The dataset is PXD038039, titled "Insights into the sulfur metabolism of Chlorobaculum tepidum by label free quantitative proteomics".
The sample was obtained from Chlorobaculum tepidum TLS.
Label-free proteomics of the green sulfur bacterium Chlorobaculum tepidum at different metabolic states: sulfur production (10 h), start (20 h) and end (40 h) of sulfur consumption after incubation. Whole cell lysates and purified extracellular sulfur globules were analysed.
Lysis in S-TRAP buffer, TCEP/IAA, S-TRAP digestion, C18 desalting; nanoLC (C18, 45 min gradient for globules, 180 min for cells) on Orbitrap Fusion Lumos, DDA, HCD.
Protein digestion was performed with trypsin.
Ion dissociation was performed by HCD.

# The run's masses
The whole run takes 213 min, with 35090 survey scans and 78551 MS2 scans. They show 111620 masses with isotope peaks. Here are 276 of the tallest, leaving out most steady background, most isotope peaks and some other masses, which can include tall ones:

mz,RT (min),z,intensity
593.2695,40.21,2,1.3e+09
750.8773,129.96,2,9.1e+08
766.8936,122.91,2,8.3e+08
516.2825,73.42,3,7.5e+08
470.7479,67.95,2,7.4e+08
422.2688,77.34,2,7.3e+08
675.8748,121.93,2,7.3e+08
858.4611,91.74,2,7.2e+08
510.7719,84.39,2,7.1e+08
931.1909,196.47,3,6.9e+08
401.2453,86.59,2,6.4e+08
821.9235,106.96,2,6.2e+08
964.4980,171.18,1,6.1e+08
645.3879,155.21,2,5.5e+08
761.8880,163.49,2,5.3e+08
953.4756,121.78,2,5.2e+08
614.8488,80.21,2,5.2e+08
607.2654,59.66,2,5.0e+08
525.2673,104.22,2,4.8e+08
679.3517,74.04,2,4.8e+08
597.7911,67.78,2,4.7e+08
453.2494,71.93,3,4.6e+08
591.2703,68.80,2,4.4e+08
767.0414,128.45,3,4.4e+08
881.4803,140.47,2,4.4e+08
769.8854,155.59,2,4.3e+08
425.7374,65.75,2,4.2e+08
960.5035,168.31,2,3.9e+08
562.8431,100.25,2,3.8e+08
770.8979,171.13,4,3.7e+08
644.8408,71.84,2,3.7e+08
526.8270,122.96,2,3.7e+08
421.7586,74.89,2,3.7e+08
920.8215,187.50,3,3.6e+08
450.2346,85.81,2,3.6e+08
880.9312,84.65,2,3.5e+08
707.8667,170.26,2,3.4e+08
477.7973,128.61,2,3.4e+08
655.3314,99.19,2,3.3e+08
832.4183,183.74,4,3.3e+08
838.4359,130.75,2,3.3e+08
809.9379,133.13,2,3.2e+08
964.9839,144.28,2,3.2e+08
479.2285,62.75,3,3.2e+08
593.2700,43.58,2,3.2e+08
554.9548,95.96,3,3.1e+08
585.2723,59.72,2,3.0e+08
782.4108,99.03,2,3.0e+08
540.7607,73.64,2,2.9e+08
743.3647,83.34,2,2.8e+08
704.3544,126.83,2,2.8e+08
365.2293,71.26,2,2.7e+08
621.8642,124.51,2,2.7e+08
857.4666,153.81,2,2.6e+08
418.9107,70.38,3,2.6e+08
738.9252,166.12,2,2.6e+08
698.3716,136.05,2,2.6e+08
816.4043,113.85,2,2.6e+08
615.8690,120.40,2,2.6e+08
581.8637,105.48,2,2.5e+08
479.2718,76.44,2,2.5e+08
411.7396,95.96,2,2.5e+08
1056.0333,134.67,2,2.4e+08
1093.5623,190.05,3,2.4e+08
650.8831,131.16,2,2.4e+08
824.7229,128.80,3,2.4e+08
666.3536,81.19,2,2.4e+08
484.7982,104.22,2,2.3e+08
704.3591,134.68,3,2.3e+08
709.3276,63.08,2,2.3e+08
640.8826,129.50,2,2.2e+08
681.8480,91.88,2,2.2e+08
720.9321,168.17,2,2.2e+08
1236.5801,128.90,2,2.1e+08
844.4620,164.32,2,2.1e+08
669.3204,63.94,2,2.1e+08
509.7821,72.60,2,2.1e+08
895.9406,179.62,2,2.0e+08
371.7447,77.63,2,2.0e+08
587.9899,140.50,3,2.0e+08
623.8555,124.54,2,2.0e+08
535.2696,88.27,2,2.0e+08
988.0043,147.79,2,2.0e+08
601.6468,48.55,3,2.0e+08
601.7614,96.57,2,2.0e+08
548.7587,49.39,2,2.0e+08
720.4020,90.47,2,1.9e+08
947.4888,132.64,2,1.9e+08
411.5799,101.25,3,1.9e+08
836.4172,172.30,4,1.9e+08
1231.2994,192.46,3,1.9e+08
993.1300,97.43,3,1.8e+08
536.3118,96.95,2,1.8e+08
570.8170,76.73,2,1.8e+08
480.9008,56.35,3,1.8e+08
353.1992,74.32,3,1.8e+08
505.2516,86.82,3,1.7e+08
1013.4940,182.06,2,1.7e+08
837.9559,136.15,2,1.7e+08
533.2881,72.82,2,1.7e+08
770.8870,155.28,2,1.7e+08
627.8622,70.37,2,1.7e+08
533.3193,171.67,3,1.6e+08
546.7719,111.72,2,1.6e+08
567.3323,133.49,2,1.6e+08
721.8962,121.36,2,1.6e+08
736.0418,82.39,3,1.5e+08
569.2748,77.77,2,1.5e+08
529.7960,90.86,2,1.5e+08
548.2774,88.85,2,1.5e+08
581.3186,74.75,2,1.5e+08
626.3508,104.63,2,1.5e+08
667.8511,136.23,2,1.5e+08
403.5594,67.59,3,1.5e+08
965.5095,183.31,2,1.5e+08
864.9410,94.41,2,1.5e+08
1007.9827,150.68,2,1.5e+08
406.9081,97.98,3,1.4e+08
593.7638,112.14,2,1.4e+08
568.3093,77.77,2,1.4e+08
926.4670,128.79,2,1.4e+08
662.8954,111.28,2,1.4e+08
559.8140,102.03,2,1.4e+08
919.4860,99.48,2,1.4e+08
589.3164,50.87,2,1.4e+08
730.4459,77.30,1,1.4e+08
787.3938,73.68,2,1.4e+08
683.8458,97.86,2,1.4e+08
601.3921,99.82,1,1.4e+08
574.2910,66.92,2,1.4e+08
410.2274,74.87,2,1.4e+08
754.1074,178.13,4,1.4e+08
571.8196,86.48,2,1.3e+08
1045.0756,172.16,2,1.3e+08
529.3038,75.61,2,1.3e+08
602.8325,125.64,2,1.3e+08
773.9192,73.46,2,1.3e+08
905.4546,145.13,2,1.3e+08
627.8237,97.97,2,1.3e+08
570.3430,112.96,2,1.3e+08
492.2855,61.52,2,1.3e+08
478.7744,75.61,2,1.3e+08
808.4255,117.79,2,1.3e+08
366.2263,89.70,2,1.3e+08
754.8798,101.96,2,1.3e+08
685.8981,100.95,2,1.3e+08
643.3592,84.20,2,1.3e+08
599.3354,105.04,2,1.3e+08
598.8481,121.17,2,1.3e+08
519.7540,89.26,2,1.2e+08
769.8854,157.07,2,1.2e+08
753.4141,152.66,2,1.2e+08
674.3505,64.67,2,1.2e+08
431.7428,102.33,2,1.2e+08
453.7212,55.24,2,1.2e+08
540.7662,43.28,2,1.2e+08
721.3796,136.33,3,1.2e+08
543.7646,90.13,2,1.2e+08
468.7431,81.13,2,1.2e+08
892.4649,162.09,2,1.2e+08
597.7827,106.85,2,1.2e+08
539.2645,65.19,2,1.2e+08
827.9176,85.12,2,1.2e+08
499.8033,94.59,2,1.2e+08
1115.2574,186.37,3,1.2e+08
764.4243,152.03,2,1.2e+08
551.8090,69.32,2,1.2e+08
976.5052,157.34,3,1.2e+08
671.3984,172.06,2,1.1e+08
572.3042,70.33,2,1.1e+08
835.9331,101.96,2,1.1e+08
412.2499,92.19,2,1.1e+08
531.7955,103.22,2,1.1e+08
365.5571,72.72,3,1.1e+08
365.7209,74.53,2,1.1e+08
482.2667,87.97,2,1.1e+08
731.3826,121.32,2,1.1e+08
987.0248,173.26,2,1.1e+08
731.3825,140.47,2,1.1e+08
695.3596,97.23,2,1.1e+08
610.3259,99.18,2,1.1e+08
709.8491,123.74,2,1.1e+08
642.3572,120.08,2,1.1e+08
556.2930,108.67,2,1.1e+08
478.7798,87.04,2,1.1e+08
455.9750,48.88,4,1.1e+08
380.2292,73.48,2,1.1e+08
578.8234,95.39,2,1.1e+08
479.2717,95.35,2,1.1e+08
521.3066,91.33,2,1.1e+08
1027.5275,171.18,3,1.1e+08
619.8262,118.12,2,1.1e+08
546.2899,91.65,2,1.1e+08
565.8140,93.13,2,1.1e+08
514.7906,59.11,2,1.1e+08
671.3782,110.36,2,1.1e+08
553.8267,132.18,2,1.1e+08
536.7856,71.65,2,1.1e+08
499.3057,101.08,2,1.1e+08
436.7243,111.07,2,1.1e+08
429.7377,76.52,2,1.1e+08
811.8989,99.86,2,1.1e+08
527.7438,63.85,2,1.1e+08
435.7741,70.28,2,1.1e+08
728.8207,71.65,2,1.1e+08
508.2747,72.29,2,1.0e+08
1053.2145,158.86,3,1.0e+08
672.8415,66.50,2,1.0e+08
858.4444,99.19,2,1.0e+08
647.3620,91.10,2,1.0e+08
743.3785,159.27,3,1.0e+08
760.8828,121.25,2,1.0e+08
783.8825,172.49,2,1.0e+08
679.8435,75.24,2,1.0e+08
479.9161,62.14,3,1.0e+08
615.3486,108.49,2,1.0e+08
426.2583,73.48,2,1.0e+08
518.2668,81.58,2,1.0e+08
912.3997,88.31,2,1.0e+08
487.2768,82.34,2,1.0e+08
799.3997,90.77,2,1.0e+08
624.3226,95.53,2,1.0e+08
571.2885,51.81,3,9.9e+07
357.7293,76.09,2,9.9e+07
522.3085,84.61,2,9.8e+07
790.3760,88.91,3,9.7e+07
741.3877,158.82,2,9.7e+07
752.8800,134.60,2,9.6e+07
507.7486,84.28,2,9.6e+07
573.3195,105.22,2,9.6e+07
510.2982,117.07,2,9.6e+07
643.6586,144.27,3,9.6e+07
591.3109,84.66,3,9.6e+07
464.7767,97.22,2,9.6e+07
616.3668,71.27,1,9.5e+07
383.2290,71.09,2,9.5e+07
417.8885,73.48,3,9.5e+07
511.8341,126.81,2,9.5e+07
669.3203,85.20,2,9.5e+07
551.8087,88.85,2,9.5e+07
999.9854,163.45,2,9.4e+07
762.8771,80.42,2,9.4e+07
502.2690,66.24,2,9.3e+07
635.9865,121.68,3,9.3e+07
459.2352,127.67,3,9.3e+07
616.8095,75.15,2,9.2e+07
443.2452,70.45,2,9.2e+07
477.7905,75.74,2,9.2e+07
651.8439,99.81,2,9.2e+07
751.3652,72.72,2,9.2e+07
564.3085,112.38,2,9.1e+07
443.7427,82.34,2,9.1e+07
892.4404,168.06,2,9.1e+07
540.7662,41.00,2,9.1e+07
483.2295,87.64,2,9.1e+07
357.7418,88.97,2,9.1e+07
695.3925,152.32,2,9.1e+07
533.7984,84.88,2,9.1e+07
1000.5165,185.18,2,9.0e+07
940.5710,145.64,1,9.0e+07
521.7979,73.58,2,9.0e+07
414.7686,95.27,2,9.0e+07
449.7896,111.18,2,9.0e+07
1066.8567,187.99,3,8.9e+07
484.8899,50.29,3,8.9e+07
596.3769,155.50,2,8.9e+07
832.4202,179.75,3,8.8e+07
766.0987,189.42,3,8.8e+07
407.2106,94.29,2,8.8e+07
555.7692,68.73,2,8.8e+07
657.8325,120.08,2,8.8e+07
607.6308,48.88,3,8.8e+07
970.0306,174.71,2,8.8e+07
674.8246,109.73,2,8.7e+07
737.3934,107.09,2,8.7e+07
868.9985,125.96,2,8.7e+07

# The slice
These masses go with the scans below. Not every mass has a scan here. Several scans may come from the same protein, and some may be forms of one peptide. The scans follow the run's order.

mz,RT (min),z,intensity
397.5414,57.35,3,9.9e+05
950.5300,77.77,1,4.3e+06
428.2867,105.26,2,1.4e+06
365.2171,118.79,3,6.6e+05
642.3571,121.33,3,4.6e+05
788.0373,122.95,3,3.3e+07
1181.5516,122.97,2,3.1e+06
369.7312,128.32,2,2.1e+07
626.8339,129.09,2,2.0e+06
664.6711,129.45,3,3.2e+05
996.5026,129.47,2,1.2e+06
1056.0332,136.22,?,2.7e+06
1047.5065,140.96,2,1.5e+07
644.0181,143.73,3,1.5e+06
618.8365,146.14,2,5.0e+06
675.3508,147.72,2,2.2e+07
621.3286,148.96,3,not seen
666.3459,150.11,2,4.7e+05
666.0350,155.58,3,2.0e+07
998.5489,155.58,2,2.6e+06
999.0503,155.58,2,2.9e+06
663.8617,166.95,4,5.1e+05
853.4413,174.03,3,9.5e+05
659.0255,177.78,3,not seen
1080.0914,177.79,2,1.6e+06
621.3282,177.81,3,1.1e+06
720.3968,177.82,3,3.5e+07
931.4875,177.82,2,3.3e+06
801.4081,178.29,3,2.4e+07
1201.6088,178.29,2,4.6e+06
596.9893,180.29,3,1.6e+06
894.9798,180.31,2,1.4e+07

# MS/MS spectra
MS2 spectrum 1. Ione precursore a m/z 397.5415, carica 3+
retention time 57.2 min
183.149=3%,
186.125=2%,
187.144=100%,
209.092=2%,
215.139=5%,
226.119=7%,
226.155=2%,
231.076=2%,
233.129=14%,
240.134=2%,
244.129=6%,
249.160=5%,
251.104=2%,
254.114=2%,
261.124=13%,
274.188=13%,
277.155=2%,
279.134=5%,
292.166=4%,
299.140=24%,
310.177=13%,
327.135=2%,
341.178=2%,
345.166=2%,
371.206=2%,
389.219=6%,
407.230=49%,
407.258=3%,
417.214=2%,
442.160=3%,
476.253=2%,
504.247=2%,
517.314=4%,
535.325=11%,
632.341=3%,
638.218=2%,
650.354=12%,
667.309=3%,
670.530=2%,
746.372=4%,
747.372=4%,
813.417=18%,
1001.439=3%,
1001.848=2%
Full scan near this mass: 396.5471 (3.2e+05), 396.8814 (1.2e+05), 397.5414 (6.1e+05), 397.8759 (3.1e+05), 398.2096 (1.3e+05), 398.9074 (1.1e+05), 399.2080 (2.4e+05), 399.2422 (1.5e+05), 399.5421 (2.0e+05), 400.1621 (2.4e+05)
Best candidate: TIYYDKPYK
Certainty: 0.99
From: Deoxycytidylate deaminase, putative (CT0746, Q8KEE3)
What each peak is:
187.14: a2+
407.23: y3+
299.14: internal-YY-CO
813.42: y6+
233.13: internal-PY-CO
261.12: internal-PY
310.18: y2+
650.35: y5+
535.33: y4+
244.13: internal-DK
389.22: y3-H2O+
249.16: internal-IY-CO
215.14: b2+
517.31: y4-H2O+
292.17: y2-H2O+
442.16: internal-YYD
632.34: y5-H2O+
277.16: internal-IY
504.25: internal-YDKP
226.16: internal-KP
327.14: internal-YY

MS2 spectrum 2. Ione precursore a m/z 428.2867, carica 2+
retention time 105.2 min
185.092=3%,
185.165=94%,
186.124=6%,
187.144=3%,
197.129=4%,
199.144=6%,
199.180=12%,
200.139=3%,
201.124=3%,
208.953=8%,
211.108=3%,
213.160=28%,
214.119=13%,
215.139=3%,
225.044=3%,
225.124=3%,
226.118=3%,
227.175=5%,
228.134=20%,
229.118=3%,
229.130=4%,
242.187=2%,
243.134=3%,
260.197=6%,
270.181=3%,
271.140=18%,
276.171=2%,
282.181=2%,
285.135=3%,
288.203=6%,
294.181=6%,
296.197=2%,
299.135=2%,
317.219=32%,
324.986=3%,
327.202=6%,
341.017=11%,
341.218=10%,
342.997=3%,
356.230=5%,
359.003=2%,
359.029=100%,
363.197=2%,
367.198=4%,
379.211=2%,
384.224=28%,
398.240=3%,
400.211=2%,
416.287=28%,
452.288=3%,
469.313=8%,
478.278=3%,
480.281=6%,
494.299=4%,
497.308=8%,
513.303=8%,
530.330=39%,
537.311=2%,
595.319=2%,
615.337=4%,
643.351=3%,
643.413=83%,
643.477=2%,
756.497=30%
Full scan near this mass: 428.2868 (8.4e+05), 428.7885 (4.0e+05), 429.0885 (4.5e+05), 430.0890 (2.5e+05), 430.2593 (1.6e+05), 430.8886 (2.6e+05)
Best candidate: VLINVGIK
Certainty: 0.99
From: Deoxycytidylate deaminase, putative (CT0746, Q8KEE3)
What each peak is:
185.17: a2+
643.41: y6+
530.33: y5+
317.22: y3+
756.50: y7+
213.16: b2+
384.22: internal-INVG
416.29: y4+
228.13: internal-IN
271.14: internal-NVG
214.12: internal-NV
199.18: internal-LI-CO
341.22: internal-LIN
513.30: y5-NH3+
260.20: y2+
327.20: internal-INV
186.12: internal-NV-CO
227.18: internal-LI
200.14: internal-IN-CO
270.18: internal-VGI
242.19: y2-H2O+

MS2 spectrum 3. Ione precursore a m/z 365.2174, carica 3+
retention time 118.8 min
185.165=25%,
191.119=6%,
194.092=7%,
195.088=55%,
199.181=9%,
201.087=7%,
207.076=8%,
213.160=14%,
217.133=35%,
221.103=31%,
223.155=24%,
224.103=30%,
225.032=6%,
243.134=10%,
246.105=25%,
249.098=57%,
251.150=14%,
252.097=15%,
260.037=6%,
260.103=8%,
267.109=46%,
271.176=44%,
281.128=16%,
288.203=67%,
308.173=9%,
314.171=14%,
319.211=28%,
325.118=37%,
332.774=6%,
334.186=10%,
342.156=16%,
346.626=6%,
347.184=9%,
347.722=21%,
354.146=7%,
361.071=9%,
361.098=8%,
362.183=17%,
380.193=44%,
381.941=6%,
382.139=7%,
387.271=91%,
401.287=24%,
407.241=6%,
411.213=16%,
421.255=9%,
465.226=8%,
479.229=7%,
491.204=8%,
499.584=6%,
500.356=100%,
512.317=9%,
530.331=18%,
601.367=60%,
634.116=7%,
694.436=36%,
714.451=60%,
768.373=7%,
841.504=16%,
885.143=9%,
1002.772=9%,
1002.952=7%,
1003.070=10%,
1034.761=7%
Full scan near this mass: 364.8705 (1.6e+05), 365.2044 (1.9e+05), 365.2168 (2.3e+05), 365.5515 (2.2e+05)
Best candidate: IEHIAELLR
Certainty: 0.99
From: Deoxycytidylate deaminase, putative (CT0746, Q8KEE3)
What each peak is:
288.20: y2+
601.37: y5+
714.45: y6+
380.19: b3+
271.18: y2-NH3+
401.29: y3+
530.33: y4+
362.18: b3-H2O+
314.17: internal-IAE
243.13: b2+
347.18: b6++
512.32: y4-H2O+

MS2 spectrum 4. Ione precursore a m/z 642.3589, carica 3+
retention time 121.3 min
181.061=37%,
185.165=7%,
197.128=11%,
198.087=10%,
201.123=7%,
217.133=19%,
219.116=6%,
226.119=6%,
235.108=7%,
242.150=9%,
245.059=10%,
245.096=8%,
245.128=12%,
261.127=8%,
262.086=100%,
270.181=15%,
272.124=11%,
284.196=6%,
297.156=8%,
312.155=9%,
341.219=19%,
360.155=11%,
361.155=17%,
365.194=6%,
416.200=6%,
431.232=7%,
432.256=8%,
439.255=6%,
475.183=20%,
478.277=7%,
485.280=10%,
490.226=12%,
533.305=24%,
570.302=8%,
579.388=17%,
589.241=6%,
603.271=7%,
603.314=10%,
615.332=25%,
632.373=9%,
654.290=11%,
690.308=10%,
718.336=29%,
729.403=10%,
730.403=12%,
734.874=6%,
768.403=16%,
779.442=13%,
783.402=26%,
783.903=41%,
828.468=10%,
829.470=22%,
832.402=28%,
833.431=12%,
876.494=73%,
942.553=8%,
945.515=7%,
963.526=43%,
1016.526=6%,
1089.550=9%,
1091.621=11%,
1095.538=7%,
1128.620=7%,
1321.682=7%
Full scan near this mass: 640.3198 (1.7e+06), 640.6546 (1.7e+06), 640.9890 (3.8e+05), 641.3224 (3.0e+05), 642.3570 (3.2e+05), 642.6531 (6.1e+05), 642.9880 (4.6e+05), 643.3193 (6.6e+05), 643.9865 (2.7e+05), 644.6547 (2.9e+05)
Best candidate: unknown
A peptide near this m/z would explain some peaks: AGVHILGTSSDGIDLAEDR, charge 3, m/z 642.66; its peaks: b4+ 365.19, b5+ 478.28, y4+ 490.23, y5+ 603.31, y6+ 718.34, b12+ 1095.54

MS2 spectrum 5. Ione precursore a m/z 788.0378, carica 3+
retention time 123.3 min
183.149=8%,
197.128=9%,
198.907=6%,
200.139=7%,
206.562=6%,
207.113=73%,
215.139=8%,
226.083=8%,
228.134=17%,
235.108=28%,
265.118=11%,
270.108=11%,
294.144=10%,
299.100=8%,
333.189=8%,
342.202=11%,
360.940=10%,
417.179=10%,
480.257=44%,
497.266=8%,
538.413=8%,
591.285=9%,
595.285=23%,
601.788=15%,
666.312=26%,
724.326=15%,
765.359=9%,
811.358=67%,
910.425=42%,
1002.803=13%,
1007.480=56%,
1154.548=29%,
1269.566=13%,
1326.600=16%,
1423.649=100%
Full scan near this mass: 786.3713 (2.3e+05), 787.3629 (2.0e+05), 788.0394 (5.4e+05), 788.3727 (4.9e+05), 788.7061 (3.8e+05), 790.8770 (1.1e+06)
Best candidate: AYENLGYKPGDFPVSEDFSAR
Certainty: 0.99
From: DegT/DnrJ/EryC1/StrS family protein (CT1477, Q8KCE5)
What each peak is:
1423.65: y13+
207.11: a2+
811.36: b7+
1007.48: y9+
480.26: y4+
910.43: y8+
1154.55: y10+
235.11: b2+
595.29: y5+
228.13: internal-NL
1326.60: y12+
724.33: y6+
1269.57: y11+
270.11: internal-PGD
417.18: internal-PGDF
197.13: internal-PV
333.19: y3+
200.14: internal-NL-CO

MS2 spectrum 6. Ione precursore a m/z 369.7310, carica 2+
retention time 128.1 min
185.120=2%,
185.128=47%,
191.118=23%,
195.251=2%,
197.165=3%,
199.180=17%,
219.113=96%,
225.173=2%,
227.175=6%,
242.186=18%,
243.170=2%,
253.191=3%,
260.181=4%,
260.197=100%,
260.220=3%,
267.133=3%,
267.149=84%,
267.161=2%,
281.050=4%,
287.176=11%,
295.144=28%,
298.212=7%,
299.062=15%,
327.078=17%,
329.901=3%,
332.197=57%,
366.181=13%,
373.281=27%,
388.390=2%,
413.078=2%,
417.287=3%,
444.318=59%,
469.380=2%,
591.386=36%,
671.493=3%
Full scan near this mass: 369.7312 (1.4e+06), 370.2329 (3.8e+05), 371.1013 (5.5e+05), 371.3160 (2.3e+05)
Best candidate: unknown

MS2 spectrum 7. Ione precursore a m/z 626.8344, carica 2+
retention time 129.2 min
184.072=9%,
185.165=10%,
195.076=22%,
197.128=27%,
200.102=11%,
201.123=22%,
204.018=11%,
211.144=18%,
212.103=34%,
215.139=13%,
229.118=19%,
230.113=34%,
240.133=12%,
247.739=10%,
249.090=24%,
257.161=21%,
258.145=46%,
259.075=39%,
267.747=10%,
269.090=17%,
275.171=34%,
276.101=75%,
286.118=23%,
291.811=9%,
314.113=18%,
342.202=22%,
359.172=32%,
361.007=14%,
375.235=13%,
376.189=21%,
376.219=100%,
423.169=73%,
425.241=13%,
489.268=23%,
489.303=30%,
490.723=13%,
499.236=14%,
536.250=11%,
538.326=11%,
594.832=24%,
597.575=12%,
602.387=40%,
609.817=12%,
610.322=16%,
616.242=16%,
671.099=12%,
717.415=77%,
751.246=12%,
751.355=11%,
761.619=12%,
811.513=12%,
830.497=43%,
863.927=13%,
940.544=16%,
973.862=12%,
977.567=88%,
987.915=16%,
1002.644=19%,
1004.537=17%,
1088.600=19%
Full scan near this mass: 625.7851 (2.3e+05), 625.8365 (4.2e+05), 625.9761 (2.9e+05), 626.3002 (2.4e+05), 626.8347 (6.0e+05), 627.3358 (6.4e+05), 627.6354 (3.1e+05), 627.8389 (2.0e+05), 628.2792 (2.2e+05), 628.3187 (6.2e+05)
Best candidate: M(+15.99)QFIDLITQK
Certainty: 0.99
From: DegT/DnrJ/EryC1/StrS family protein (CT1477, Q8KCE5)
What each peak is:
376.22: y3+
977.57: y8+
717.42: y6+
276.10: b2+
423.17: b3+
258.15: y2-NH3+
830.50: y7+
602.39: y5+
259.08: b2-NH3+
275.17: y2+
212.10: b2-CH4SO+
230.11: internal-TQ
359.17: b3-CH4SO+
489.30: y4+
197.13: internal-IT-H2O
594.83: precursor-CH4SO++
489.27: internal-FIDL
342.20: internal-IDL
201.12: internal-ID-CO
376.19: internal-FID
257.16: y2-H2O+
1088.60: y9-NH3+
229.12: internal-ID
215.14: internal-IT
536.25: b4+

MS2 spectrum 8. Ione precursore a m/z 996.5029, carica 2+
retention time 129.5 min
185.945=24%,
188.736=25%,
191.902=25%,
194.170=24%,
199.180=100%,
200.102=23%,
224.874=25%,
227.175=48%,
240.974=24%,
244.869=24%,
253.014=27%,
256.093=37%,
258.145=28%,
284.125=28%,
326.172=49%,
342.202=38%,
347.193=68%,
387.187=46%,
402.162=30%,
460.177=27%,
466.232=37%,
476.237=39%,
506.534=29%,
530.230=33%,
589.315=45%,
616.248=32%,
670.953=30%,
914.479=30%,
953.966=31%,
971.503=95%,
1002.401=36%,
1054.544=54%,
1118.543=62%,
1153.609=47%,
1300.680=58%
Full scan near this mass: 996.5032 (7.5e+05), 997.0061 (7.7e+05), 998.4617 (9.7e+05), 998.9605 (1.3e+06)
Best candidate: IIDSAQFVM(+15.99)GPEVLEAEK
Certainty: 0.90
From: DegT/DnrJ/EryC1/StrS family protein (CT1477, Q8KCE5)
What each peak is:
199.18: a2+
971.50: y9+
347.19: y3+
1118.54: y10+
1300.68: y12-CH4SO+
1054.54: y10-CH4SO+
326.17: internal-PEV
227.18: b2+
1153.61: y11-CH4SO+
387.19: internal-IDSA
589.32: y5+
476.24: y4+
342.20: b3+
402.16: internal-DSAQ
914.48: y8+
258.15: y2-H2O+
284.13: internal-GPE
200.10: internal-AQ

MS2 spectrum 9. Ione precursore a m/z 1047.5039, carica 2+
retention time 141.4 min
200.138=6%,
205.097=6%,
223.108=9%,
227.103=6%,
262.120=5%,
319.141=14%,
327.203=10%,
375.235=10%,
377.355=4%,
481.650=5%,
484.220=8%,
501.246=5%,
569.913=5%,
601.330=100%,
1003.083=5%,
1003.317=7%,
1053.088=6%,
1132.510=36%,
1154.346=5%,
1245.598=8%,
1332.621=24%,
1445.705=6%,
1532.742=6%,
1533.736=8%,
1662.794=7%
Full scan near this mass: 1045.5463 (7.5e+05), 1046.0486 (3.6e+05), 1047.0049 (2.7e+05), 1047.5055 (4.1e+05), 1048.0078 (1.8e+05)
Best candidate: not identified
A peptide near this m/z would explain some peaks: GFNLESISIGETEDPEISR, charge 2, m/z 1047.01; its peaks: b2+ 205.10, b3+ 319.14, y3+ 375.24, y5+ 601.33, y10+ 1132.51, y11+ 1245.60, y12+ 1332.62, y13+ 1445.71, y14+ 1532.74

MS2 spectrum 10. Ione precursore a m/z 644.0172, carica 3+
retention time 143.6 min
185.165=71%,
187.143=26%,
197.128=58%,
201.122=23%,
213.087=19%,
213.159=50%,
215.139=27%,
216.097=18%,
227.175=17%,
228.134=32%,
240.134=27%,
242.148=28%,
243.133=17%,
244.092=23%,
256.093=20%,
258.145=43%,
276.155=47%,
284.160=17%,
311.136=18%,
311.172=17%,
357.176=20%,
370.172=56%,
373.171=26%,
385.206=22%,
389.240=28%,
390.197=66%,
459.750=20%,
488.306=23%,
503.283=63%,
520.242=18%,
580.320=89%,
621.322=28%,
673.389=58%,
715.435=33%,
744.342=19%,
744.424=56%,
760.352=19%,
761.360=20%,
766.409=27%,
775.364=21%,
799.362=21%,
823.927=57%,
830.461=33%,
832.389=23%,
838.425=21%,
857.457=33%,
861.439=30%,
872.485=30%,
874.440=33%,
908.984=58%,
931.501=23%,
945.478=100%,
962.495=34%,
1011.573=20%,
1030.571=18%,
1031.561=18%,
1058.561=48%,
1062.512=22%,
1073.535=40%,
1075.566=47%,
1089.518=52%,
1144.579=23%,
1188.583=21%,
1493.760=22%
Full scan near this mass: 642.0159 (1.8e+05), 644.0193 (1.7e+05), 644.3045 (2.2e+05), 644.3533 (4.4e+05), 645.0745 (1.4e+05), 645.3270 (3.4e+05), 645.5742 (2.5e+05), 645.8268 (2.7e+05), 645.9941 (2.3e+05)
Best candidate: IGLN(+0.98)GRFDAIQAAVINEK
Certainty: 0.98
From: DegT/DnrJ/EryC1/StrS family protein (CT1477, Q8KCE5)
What each peak is:
945.48: b9+
390.20: y3+
503.28: y4+
673.39: y6+
908.98: y17++
823.93: y15++
744.42: y7+
1058.56: b10+
276.16: y2+
258.15: y2-H2O+
874.44: b8+
872.49: y8+
242.15: internal-AAV
766.41: y14++
373.17: y3-NH3+
357.18: internal-INE
1030.57: a10+

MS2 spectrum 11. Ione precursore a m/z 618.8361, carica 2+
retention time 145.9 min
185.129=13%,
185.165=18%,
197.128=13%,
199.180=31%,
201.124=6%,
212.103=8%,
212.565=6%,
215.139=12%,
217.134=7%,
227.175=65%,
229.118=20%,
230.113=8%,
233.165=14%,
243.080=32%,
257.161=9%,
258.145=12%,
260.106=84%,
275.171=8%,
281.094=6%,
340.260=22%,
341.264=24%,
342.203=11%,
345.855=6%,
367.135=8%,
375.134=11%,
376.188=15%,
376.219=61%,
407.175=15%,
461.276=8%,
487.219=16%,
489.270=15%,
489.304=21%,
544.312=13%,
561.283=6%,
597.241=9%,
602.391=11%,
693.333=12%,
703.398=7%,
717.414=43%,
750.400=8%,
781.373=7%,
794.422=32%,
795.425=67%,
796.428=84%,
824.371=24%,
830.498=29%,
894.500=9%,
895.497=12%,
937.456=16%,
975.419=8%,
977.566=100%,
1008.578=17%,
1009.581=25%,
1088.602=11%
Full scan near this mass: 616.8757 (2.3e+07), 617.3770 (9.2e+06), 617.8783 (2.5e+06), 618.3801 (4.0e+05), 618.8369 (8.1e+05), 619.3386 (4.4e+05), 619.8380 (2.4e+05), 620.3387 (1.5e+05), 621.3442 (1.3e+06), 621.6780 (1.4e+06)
Against scan 7, this peptide measures about 16.00 Da lighter. Shared peaks include scan 7's y2+, y3+, y4+, y5+, y6+, y7+ and y8+. Moved by the same mass: that scan's b2+ to 260.11, b3+ to 407.18.
Best candidate: MQFIDLITQK
Certainty: 0.99
From: DegT/DnrJ/EryC1/StrS family protein (CT1477, Q8KCE5)
What each peak is:
977.57: y8+
260.11: b2+
376.22: y3+
717.41: y6+
243.08: b2-NH3+
830.50: y7+
489.30: y4+
489.27: internal-FIDL
407.18: b3+
376.19: internal-FID
544.31: y9-H2O++
258.15: y2-NH3+
342.20: internal-IDL
602.39: y5+
1088.60: y9-NH3+
257.16: y2-H2O+
275.17: y2+

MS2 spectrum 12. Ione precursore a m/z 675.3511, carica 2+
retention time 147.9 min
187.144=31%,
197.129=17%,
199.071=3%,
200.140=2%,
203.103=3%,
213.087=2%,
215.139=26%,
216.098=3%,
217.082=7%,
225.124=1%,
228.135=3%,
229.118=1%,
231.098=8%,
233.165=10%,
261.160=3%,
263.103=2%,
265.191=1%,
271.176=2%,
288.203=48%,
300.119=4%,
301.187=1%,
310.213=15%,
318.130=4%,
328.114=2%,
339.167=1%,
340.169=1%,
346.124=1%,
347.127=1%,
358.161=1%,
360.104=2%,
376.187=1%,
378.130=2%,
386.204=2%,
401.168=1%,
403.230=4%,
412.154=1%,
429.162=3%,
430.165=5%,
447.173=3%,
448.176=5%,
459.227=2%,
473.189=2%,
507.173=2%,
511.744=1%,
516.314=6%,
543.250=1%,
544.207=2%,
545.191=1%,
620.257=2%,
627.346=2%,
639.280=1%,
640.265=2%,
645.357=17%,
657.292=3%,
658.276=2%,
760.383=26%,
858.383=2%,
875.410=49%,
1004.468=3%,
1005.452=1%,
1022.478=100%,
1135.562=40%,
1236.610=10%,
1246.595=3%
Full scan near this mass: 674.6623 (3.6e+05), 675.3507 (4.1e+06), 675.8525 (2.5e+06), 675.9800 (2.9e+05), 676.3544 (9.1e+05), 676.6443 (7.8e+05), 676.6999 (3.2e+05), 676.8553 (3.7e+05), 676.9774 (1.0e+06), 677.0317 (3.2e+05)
Best candidate: LTIFDDELDLR
Certainty: 0.99
From: DegT/DnrJ/EryC1/StrS family protein (CT1477, Q8KCE5)
What each peak is:
1022.48: y8+
875.41: y7+
288.20: y2+
1135.56: y9+
187.14: a2+
760.38: y6+
215.14: b2+
645.36: y5+
197.13: b2-H2O+
310.21: b3-H2O+
233.17: internal-IF-CO
1236.61: y10+
516.31: y4+
403.23: y3+
261.16: internal-IF
1004.47: y8-H2O+
271.18: y2-NH3+
507.17: internal-FDDE
360.10: internal-DDE
858.38: y7-NH3+
378.13: internal-FDD
263.10: internal-FD
627.35: y5-H2O+
386.20: y3-NH3+
473.19: internal-DDEL
1005.45: y8-NH3+
358.16: internal-DEL
511.74: y8++
376.19: internal-IFD
229.12: internal-LD

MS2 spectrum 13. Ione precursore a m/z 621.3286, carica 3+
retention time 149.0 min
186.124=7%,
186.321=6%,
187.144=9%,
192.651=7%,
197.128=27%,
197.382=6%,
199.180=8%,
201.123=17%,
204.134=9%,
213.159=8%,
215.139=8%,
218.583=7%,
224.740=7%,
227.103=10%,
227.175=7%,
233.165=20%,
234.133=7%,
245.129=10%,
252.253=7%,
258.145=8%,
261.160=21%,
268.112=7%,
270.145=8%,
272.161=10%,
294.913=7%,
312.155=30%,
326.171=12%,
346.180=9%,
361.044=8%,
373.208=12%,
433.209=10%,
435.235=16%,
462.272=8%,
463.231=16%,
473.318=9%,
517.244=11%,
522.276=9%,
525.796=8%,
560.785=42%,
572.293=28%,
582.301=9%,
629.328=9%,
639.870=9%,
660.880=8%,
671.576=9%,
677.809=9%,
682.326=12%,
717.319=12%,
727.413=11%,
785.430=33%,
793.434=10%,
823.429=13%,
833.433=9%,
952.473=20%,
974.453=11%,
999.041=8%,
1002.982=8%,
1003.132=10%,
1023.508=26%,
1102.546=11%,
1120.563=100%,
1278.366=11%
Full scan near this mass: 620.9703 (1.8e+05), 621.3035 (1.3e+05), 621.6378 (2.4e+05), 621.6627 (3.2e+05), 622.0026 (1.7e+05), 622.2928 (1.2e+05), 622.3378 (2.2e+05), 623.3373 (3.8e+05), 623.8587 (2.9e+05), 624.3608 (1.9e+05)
Best candidate: PVDLFGLPAEYDRLEK
Certainty: 0.90
From: DegT/DnrJ/EryC1/StrS family protein (CT1477, Q8KCE5)
What each peak is:
1120.56: y9+
560.79: y9++
312.16: b3+
197.13: b2+
1023.51: y8+
952.47: y7+
823.43: y6+
1102.55: y9-H2O+
433.21: internal-DLFG
629.33: b6+
833.43: y14++
258.15: y2-H2O+

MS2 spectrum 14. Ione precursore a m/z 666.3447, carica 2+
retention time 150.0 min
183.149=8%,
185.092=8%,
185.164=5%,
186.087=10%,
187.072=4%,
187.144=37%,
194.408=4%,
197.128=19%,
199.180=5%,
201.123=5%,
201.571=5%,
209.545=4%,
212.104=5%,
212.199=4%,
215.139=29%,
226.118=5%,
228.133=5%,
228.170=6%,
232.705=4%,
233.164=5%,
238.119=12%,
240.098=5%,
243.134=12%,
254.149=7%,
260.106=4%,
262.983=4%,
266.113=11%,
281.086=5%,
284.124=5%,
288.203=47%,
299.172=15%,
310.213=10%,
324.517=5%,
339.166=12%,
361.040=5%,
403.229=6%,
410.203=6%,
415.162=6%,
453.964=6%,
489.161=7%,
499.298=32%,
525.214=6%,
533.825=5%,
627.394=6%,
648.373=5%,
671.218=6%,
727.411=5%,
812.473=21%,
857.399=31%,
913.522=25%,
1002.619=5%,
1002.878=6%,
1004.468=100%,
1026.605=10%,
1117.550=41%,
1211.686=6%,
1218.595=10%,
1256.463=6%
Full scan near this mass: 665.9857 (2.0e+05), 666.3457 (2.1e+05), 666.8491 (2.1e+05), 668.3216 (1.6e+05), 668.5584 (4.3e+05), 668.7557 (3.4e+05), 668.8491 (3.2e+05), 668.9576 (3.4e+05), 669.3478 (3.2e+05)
Best candidate: LTIFD(-18.01)DELDLR
Certainty: 0.35
Next best: LTIFDD(-18.01)ELDLR (0.35); LTIFDDE(-18.01)LDLR (0.15)
The fragments leave the site open.
From: DegT/DnrJ/EryC1/StrS family protein (CT1477, Q8KCE5)
What each peak is (top candidate):
1004.47: y8+
288.20: y2+
1117.55: y9+
187.14: a2+
857.40: y7+
215.14: b2+
197.13: b2-H2O+
243.13: internal-EL
1218.60: y10+
310.21: b3-H2O+
489.16: internal-FD(-18.01)DE
403.23: y3+

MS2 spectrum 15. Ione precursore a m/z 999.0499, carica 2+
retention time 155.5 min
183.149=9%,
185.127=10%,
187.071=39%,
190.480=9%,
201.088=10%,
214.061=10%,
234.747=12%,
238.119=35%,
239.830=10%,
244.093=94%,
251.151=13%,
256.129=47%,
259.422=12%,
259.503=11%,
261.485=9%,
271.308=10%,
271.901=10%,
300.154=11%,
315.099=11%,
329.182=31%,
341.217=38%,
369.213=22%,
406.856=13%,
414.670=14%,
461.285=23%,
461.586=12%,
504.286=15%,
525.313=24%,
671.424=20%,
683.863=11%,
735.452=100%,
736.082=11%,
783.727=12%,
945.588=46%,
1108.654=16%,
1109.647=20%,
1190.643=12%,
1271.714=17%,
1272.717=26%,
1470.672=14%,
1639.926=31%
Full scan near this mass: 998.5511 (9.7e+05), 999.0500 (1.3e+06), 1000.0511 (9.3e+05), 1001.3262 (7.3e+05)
Best candidate: DAGIPSAIYYPIPLHLQK as its M+1 isotope
Certainty: 0.90
From: DegT/DnrJ/EryC1/StrS family protein (CT1477, Q8KCE5)
What each peak is:
735.45: y6+
244.09: b3+
256.13: internal-PSA
945.59: y8+
187.07: b2+
238.12: internal-PSA-H2O
1639.93: y14+
1272.72: y10+ 13C
525.31: y4+
461.29: internal-IPLH
369.21: internal-IPSA
671.42: internal-PIPLHL
1271.71: y10+
1108.65: y9+
251.15: internal-LH
185.13: internal-AI

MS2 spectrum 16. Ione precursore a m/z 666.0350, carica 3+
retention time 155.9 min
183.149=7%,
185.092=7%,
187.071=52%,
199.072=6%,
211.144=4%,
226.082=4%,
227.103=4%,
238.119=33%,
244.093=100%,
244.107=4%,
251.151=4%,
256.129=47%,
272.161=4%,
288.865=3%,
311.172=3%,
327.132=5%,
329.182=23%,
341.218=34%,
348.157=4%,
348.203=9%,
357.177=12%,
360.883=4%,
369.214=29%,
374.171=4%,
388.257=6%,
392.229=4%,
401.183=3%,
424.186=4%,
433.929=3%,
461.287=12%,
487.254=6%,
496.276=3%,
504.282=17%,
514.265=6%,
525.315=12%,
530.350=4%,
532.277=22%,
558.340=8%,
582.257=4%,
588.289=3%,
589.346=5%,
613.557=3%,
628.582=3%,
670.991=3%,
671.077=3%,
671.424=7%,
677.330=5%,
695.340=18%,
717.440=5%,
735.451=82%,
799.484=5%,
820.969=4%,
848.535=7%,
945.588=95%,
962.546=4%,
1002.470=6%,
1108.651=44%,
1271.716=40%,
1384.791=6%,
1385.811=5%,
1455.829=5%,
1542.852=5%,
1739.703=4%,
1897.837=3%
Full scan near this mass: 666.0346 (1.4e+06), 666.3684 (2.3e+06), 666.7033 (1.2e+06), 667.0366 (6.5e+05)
Best candidate: DAGIPSAIYYPIPLHLQK
Certainty: 0.99
From: DegT/DnrJ/EryC1/StrS family protein (CT1477, Q8KCE5)
What each peak is:
244.09: b3+
945.59: y8+
735.45: y6+
187.07: b2+
256.13: internal-PSA
1108.65: y9+
1271.72: y10+
238.12: internal-PSA-H2O
369.21: internal-IPSA
329.18: a4+
532.28: internal-PSAIY
695.34: internal-PSAIYY
357.18: b4+
461.29: internal-IPLH
525.32: y4+
348.20: internal-PLH
558.34: internal-PIPLH
848.54: y7+
183.15: internal-IP-CO
671.42: internal-PIPLHL
185.09: internal-PS
1384.79: y11+
388.26: y3+
1455.83: y12+
589.35: internal-PLHLQ
327.13: internal-YY
251.15: internal-LH
226.08: b3-H2O+
272.16: internal-SAI
211.14: internal-IP
424.19: internal-YYP

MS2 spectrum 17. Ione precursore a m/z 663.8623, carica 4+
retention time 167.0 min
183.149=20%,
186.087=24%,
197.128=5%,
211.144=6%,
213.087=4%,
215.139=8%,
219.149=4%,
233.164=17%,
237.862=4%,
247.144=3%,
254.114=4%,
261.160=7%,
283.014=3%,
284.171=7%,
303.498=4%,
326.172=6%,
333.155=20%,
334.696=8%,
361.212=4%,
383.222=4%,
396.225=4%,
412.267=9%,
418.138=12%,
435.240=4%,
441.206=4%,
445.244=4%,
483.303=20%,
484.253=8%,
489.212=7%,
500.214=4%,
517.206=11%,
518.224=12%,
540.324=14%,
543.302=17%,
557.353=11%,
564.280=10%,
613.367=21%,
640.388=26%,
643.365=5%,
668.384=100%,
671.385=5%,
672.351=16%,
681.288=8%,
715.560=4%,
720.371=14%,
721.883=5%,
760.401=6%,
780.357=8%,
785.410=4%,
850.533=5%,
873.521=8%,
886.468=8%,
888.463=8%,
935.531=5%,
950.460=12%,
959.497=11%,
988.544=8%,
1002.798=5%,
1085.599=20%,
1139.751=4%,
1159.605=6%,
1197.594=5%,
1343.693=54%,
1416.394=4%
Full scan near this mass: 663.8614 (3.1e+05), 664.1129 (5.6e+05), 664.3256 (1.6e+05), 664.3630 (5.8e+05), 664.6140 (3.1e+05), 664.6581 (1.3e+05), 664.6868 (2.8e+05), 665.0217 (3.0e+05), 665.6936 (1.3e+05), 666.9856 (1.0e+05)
Best candidate: RLAAAGQPIGQFVPSSIAQYIAEHK
Certainty: 0.99
From: Probable nicotinate-nucleotide adenylyltransferase (nadD, Q8KGF2)
What each peak is:
668.38: b7+
1343.69: y12+
640.39: a7+
186.09: internal-GQ
483.30: b5+
183.15: internal-PI-CO
333.16: internal-GQF
672.35: y12++
540.32: b6+
959.50: y8+
412.27: b4+
484.25: y4+
334.70: b7++
888.46: y7+
284.17: y2+
760.40: y6+
1159.61: y10+
211.14: internal-PI
721.88: y13++
197.13: internal-VP
935.53: b10+
396.23: internal-GQPI
219.15: internal-FV-CO
383.22: b8++
247.14: internal-FV
Apparently also in the isolation window: FIPGFTDYVTEGVEM(+15.99)LR, charge 3, m/z 663.99; its peaks: b2+ 261.16, y3+ 435.24, y4+ 564.28, y6+ 720.37, y8+ 950.46

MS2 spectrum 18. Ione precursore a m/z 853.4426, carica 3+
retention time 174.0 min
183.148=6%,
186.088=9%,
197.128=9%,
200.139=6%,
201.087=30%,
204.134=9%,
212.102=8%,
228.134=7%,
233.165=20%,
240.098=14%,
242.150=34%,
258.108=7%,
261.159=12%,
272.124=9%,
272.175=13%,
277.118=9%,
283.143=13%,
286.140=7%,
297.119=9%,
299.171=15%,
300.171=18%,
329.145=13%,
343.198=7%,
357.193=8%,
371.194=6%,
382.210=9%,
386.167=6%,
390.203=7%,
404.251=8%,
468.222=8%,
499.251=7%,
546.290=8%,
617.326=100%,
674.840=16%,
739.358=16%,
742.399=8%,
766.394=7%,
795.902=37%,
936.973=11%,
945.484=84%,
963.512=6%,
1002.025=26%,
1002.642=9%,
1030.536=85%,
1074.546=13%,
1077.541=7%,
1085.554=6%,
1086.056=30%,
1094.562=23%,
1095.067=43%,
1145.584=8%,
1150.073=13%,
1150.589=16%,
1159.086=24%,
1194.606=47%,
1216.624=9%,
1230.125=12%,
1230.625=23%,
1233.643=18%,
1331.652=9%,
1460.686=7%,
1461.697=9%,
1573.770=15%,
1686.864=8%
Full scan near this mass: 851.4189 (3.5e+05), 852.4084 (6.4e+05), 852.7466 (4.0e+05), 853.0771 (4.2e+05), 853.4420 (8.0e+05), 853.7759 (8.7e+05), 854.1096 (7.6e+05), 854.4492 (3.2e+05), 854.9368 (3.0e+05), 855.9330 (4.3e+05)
Best candidate: VAAEQGLWILEDAAQGFGGTVGGRR
Certainty: 0.99
From: DegT/DnrJ/EryC1/StrS family protein (CT1477, Q8KCE5)
What each peak is:
617.33: y13++
1030.54: y20++
945.48: y18++
1194.61: y23++
1095.07: y21++ 13C
795.90: y16++
242.15: b3+
201.09: internal-AE
1086.06: y21-NH3++
1002.03: y19++
1159.09: y22++
1094.56: y21++
1230.63: y24++ 13C
1233.64: y13+
300.17: internal-LW
739.36: y15++
674.84: y14++
1573.77: y16-NH3+
299.17: internal-QGL
240.10: internal-EQ-H2O
329.15: internal-AEQ
1074.55: y11-NH3+
1150.07: y22-H2O++
272.18: internal-LW-CO
1230.13: y24++
936.97: y18-NH3++
272.12: internal-AAE
186.09: internal-QG
1216.62: y13-NH3+
1331.65: y14-NH3+
1461.70: y15-NH3+ 13C
357.19: internal-GLW
1145.58: y12-NH3+
742.40: y8-NH3+
546.29: y11++
1686.86: y17-NH3+
343.20: a4+
258.11: internal-EQ
499.25: b5+
1460.69: y15-NH3+
371.19: b4+
963.51: y10+
1085.55: y21-H2O++
386.17: internal-AEQG

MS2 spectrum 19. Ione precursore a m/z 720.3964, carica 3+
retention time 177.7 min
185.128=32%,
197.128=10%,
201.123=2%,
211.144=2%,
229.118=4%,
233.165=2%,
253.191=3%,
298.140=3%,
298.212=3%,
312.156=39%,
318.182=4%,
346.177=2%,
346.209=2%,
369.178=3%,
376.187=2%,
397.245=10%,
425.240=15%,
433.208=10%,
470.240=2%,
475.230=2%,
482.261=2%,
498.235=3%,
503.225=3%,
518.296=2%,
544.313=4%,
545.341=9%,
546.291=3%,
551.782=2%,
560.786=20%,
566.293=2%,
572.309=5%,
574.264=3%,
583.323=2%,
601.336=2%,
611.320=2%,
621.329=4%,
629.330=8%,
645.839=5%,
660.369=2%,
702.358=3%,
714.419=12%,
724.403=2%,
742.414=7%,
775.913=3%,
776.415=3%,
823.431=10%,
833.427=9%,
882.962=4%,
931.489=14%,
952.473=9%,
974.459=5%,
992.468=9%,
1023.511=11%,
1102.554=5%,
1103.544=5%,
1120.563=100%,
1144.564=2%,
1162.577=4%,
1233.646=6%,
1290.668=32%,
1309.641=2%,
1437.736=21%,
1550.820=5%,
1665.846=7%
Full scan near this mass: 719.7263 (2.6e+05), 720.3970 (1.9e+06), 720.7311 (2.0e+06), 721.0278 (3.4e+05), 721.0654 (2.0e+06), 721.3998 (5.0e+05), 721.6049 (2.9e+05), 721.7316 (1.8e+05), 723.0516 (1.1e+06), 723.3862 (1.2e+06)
Compared with scan 13, this peptide measures about 297.20 Da heavier. Recurring here: scan 13's y6+, y7+, y8+, y9+, y9++ and y14++.
Best candidate: ALIPVDLFGLPAEYDRLEK
Certainty: 0.99
From: DegT/DnrJ/EryC1/StrS family protein (CT1477, Q8KCE5)
What each peak is:
1120.56: y9+
312.16: internal-PVD
1290.67: y11+
185.13: b2+
1437.74: y12+
560.79: y9++
425.24: internal-IPVD
931.49: y16++
1023.51: y8+
823.43: y6+
197.13: internal-PV
433.21: internal-DLFG
952.47: y7+
545.34: y4+
833.43: y14++
629.33: internal-PVDLFG
1665.85: y14+
1233.65: y10+
1550.82: y13+
1102.55: y9-H2O+
572.31: internal-PVDLF
1103.54: y9-NH3+
645.84: y11++
318.18: internal-LFG
621.33: y16+++
882.96: y15++
229.12: internal-DL
298.21: b3+
776.42: y13++ 13C
298.14: internal-PAE
775.91: y13++
660.37: y5+
201.12: internal-DL-CO
376.19: internal-DLF
551.78: y9-H2O++
211.14: internal-IP

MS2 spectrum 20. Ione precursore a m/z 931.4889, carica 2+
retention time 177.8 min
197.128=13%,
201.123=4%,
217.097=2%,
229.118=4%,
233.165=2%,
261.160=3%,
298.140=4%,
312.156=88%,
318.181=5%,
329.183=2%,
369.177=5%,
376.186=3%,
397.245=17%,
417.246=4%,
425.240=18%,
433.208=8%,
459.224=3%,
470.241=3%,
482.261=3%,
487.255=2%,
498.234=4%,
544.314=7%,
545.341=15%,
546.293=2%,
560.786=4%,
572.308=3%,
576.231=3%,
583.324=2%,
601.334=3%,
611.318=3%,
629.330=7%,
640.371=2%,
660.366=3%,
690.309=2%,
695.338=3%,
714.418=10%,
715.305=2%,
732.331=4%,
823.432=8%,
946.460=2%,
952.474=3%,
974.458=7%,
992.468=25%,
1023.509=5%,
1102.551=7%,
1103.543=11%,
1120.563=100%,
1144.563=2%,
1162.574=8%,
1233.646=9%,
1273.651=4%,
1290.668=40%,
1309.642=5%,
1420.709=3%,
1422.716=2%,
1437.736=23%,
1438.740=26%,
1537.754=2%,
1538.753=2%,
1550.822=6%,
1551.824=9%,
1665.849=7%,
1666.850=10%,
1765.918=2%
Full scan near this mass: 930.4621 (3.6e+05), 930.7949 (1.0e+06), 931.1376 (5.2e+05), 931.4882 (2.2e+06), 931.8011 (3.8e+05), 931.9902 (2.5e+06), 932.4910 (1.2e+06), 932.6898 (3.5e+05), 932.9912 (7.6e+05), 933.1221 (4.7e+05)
The same neutral mass as scan 13, in a different charge state, but 29 min later. Recurring here: scan 13's b2+, b3+, b6+, y6+, y7+, y8+, y9+ and y9++.
Best candidate: PVDLFGLPAEYDRLEK
Certainty: 0.99
From: DegT/DnrJ/EryC1/StrS family protein (CT1477, Q8KCE5)
What each peak is:
1120.56: y9+
312.16: b3+
1290.67: y11+
1438.74: y12+ 13C
1437.74: y12+
425.24: b4+
397.25: a4+
545.34: y4+
197.13: b2+
1103.54: y9-NH3+
1666.85: y14+ 13C
1233.65: y10+
1551.82: y13+ 13C
823.43: y6+
433.21: internal-DLFG
629.33: b6+
544.31: a5+
1665.85: y14+
1102.55: y9-H2O+
1550.82: y13+
318.18: internal-LFG
1023.51: y8+
229.12: internal-DL
298.14: internal-PAE
732.33: internal-PAEYDR
1273.65: y11-NH3+
201.12: internal-DL-CO
560.79: y9++
576.23: internal-PAEYD
601.33: a6+
261.16: internal-LF
952.47: y7+
611.32: b6-H2O+
1420.71: y12-NH3+
660.37: y5+
572.31: b5+
376.19: internal-DLF
233.17: internal-LF-CO

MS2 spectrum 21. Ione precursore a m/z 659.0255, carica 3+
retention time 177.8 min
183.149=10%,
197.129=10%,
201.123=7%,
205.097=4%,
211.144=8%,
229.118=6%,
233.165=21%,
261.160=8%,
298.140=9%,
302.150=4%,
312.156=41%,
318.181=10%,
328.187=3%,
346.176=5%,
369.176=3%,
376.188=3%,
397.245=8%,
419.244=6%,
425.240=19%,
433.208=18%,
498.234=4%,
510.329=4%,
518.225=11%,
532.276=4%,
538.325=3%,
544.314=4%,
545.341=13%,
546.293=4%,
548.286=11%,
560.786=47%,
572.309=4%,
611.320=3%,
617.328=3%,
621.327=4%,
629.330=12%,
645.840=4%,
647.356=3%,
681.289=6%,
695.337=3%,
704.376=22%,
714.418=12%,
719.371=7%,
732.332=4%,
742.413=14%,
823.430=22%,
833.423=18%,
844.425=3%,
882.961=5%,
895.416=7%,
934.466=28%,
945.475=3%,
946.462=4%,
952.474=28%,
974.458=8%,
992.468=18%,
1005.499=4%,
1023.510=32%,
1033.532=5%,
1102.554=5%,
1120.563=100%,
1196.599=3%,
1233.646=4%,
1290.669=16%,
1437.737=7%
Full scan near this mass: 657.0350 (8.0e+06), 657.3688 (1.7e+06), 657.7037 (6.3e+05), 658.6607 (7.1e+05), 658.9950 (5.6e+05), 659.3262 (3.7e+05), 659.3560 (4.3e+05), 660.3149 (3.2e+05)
Compared with scan 13, the neutral mass is about 113.09 Da heavier. Recurring here: scan 13's y6+, y7+, y8+, y9+, y9++ and y14++. Shifted by that mass: scan 13's b3+ to 425.24 (b4+ here), b6+ to 742.41 (b7+ here).
Best candidate: IPVDLFGLPAEYDRLEK
Certainty: 0.99
From: DegT/DnrJ/EryC1/StrS family protein (CT1477, Q8KCE5)
What each peak is:
1120.56: y9+
560.79: y9++
312.16: internal-PVD
1023.51: y8+
934.47: y7-H2O+
952.47: y7+
823.43: y6+
233.17: internal-LF-CO
425.24: b4+
433.21: internal-DLFG
833.42: y14++
1290.67: y11+
742.41: b7+
545.34: y4+
714.42: a7+
629.33: internal-PVDLFG
548.29: internal-YDRL
318.18: internal-LFG
183.15: a2+
197.13: internal-PV
298.14: internal-PAE
211.14: b2+
397.25: a4+
261.16: internal-LF
201.12: internal-DL-CO
1437.74: y12+
719.37: y12++
229.12: internal-DL
1102.55: y9-H2O+
882.96: y15++
572.31: internal-PVDLF
732.33: internal-PAEYDR
510.33: a5+
1233.65: y10+
621.33: y16+++
645.84: y11++
205.10: internal-FG
1005.50: y8-H2O+
376.19: internal-DLF
538.33: b5+
328.19: internal-VDL
617.33: y10++

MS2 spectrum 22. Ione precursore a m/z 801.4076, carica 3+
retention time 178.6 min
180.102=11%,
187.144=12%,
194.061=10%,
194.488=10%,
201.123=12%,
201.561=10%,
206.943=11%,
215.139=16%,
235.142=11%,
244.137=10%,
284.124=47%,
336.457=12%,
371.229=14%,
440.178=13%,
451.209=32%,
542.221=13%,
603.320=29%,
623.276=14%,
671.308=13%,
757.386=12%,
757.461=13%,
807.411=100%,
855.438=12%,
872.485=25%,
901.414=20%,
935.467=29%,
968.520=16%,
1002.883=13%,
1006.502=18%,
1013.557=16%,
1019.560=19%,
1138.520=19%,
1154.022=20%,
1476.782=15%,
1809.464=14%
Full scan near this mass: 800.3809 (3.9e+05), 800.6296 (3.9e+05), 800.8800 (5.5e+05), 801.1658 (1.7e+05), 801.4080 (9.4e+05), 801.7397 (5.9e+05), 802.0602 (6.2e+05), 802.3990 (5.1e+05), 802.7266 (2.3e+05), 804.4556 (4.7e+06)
Best candidate: VAAEQGLWILEDAAQGFGGTVGGR
Certainty: 0.90
From: DegT/DnrJ/EryC1/StrS family protein (CT1477, Q8KCE5)
What each peak is:
807.41: y9+
935.47: y10+
603.32: y7+
1006.50: y11+
968.52: b9+
855.44: b8+

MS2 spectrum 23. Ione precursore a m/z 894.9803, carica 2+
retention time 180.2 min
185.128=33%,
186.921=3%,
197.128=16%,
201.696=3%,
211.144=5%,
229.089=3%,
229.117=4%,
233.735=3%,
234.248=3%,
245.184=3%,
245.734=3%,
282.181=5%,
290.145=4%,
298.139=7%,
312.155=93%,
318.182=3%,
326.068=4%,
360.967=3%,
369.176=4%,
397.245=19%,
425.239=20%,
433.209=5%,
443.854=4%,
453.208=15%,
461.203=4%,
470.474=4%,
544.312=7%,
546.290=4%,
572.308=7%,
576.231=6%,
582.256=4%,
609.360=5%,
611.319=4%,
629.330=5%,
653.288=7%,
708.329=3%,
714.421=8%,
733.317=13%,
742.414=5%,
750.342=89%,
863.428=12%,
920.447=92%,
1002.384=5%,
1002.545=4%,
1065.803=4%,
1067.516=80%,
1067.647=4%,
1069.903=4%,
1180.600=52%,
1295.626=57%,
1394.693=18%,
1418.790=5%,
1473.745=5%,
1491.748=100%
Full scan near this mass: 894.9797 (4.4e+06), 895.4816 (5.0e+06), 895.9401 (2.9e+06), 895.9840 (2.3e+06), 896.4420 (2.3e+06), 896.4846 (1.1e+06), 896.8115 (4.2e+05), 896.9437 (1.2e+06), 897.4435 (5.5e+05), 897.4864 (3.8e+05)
Compared with scan 19, the neutral mass is about 370.22 Da lighter. The peaks in common include scan 19's b2+. Shifted by that mass: that scan's y5+ to 290.15 (y2+ here), y6+ to 453.21 (y3+ here), y7+ to 582.26 (y4+ here), y8+ to 653.29 (y5+ here), y9+ to 750.34 (y6+ here).
Best candidate: ALIPVDLFGLPAEYDR
Certainty: 0.99
From: DegT/DnrJ/EryC1/StrS family protein (CT1477, Q8KCE5)
What each peak is:
1491.75: y13+
312.16: internal-PVD
920.45: y8+
750.34: y6+
1067.52: y9+
1295.63: y11+
1180.60: y10+
185.13: b2+
425.24: internal-IPVD
1394.69: y12+
197.13: internal-PV
453.21: y3+
733.32: y6-NH3+
863.43: y7+
298.14: internal-PAE
572.31: internal-PVDLF
653.29: y5+
576.23: internal-PAEYD
433.21: internal-DLFG
282.18: internal-LPA
1473.75: y13-H2O+
629.33: internal-PVDLFG
211.14: internal-IP
609.36: b6+
290.15: y2+
582.26: y4+
461.20: internal-PAEY
229.12: internal-DL
318.18: internal-LFG

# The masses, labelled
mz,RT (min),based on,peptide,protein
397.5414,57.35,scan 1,TIYYDKPYK,"Deoxycytidylate deaminase, putative (Q8KEE3)"
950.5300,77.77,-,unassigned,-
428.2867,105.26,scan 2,VLINVGIK,"Deoxycytidylate deaminase, putative (Q8KEE3)"
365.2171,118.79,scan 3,IEHIAELLR,"Deoxycytidylate deaminase, putative (Q8KEE3)"
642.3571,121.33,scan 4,unassigned,-
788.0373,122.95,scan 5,AYENLGYKPGDFPVSEDFSAR,DegT/DnrJ/EryC1/StrS family protein (Q8KCE5)
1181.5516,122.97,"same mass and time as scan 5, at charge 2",AYENLGYKPGDFPVSEDFSAR,DegT/DnrJ/EryC1/StrS family protein (Q8KCE5)
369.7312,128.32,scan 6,unassigned,-
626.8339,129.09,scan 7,M(+15.99)QFIDLITQK,DegT/DnrJ/EryC1/StrS family protein (Q8KCE5)
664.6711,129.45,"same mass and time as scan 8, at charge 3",IIDSAQFVM(+15.99)GPEVLEAEK,DegT/DnrJ/EryC1/StrS family protein (Q8KCE5)
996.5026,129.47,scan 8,IIDSAQFVM(+15.99)GPEVLEAEK,DegT/DnrJ/EryC1/StrS family protein (Q8KCE5)
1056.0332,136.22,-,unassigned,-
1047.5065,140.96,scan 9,unassigned,-
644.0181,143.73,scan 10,IGLN(+0.98)GRFDAIQAAVINEK,DegT/DnrJ/EryC1/StrS family protein (Q8KCE5)
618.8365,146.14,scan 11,MQFIDLITQK,DegT/DnrJ/EryC1/StrS family protein (Q8KCE5)
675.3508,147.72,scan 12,LTIFDDELDLR,DegT/DnrJ/EryC1/StrS family protein (Q8KCE5)
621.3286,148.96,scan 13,PVDLFGLPAEYDRLEK,DegT/DnrJ/EryC1/StrS family protein (Q8KCE5)
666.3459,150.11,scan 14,LTIFD(-18.01)DELDLR (site uncertain),DegT/DnrJ/EryC1/StrS family protein (Q8KCE5)
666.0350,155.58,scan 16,DAGIPSAIYYPIPLHLQK,DegT/DnrJ/EryC1/StrS family protein (Q8KCE5)
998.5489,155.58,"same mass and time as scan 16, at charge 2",DAGIPSAIYYPIPLHLQK,DegT/DnrJ/EryC1/StrS family protein (Q8KCE5)
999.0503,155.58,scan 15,DAGIPSAIYYPIPLHLQK as its M+1 isotope,DegT/DnrJ/EryC1/StrS family protein (Q8KCE5)
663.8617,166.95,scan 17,RLAAAGQPIGQFVPSSIAQYIAEHK,nadD
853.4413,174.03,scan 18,VAAEQGLWILEDAAQGFGGTVGGRR,DegT/DnrJ/EryC1/StrS family protein (Q8KCE5)
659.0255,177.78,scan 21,IPVDLFGLPAEYDRLEK,DegT/DnrJ/EryC1/StrS family protein (Q8KCE5)
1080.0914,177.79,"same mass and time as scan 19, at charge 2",ALIPVDLFGLPAEYDRLEK,DegT/DnrJ/EryC1/StrS family protein (Q8KCE5)
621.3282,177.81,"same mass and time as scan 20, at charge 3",PVDLFGLPAEYDRLEK,DegT/DnrJ/EryC1/StrS family protein (Q8KCE5)
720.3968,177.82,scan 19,ALIPVDLFGLPAEYDRLEK,DegT/DnrJ/EryC1/StrS family protein (Q8KCE5)
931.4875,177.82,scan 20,PVDLFGLPAEYDRLEK,DegT/DnrJ/EryC1/StrS family protein (Q8KCE5)
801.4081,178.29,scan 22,VAAEQGLWILEDAAQGFGGTVGGR,DegT/DnrJ/EryC1/StrS family protein (Q8KCE5)
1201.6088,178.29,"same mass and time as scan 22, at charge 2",VAAEQGLWILEDAAQGFGGTVGGR,DegT/DnrJ/EryC1/StrS family protein (Q8KCE5)
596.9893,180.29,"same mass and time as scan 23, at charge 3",ALIPVDLFGLPAEYDR,DegT/DnrJ/EryC1/StrS family protein (Q8KCE5)
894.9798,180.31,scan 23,ALIPVDLFGLPAEYDR,DegT/DnrJ/EryC1/StrS family protein (Q8KCE5)

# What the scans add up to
- Scans 1, 2 and 3: 3 peptides of Deoxycytidylate deaminase, putative (CT0746, Q8KEE3). These scans cover residues 136-161 of its 175 residues.
- Scans 5, 7, 8, 10, 11, 12, 13, 14, 15, 16, 18, 19, 20, 21, 22 and 23: 12 peptides of DegT/DnrJ/EryC1/StrS family protein (CT1477, Q8KCE5). These scans cover residues 1-10, 24-41, 131-174, 230-258 and 308-346 of its 371 residues.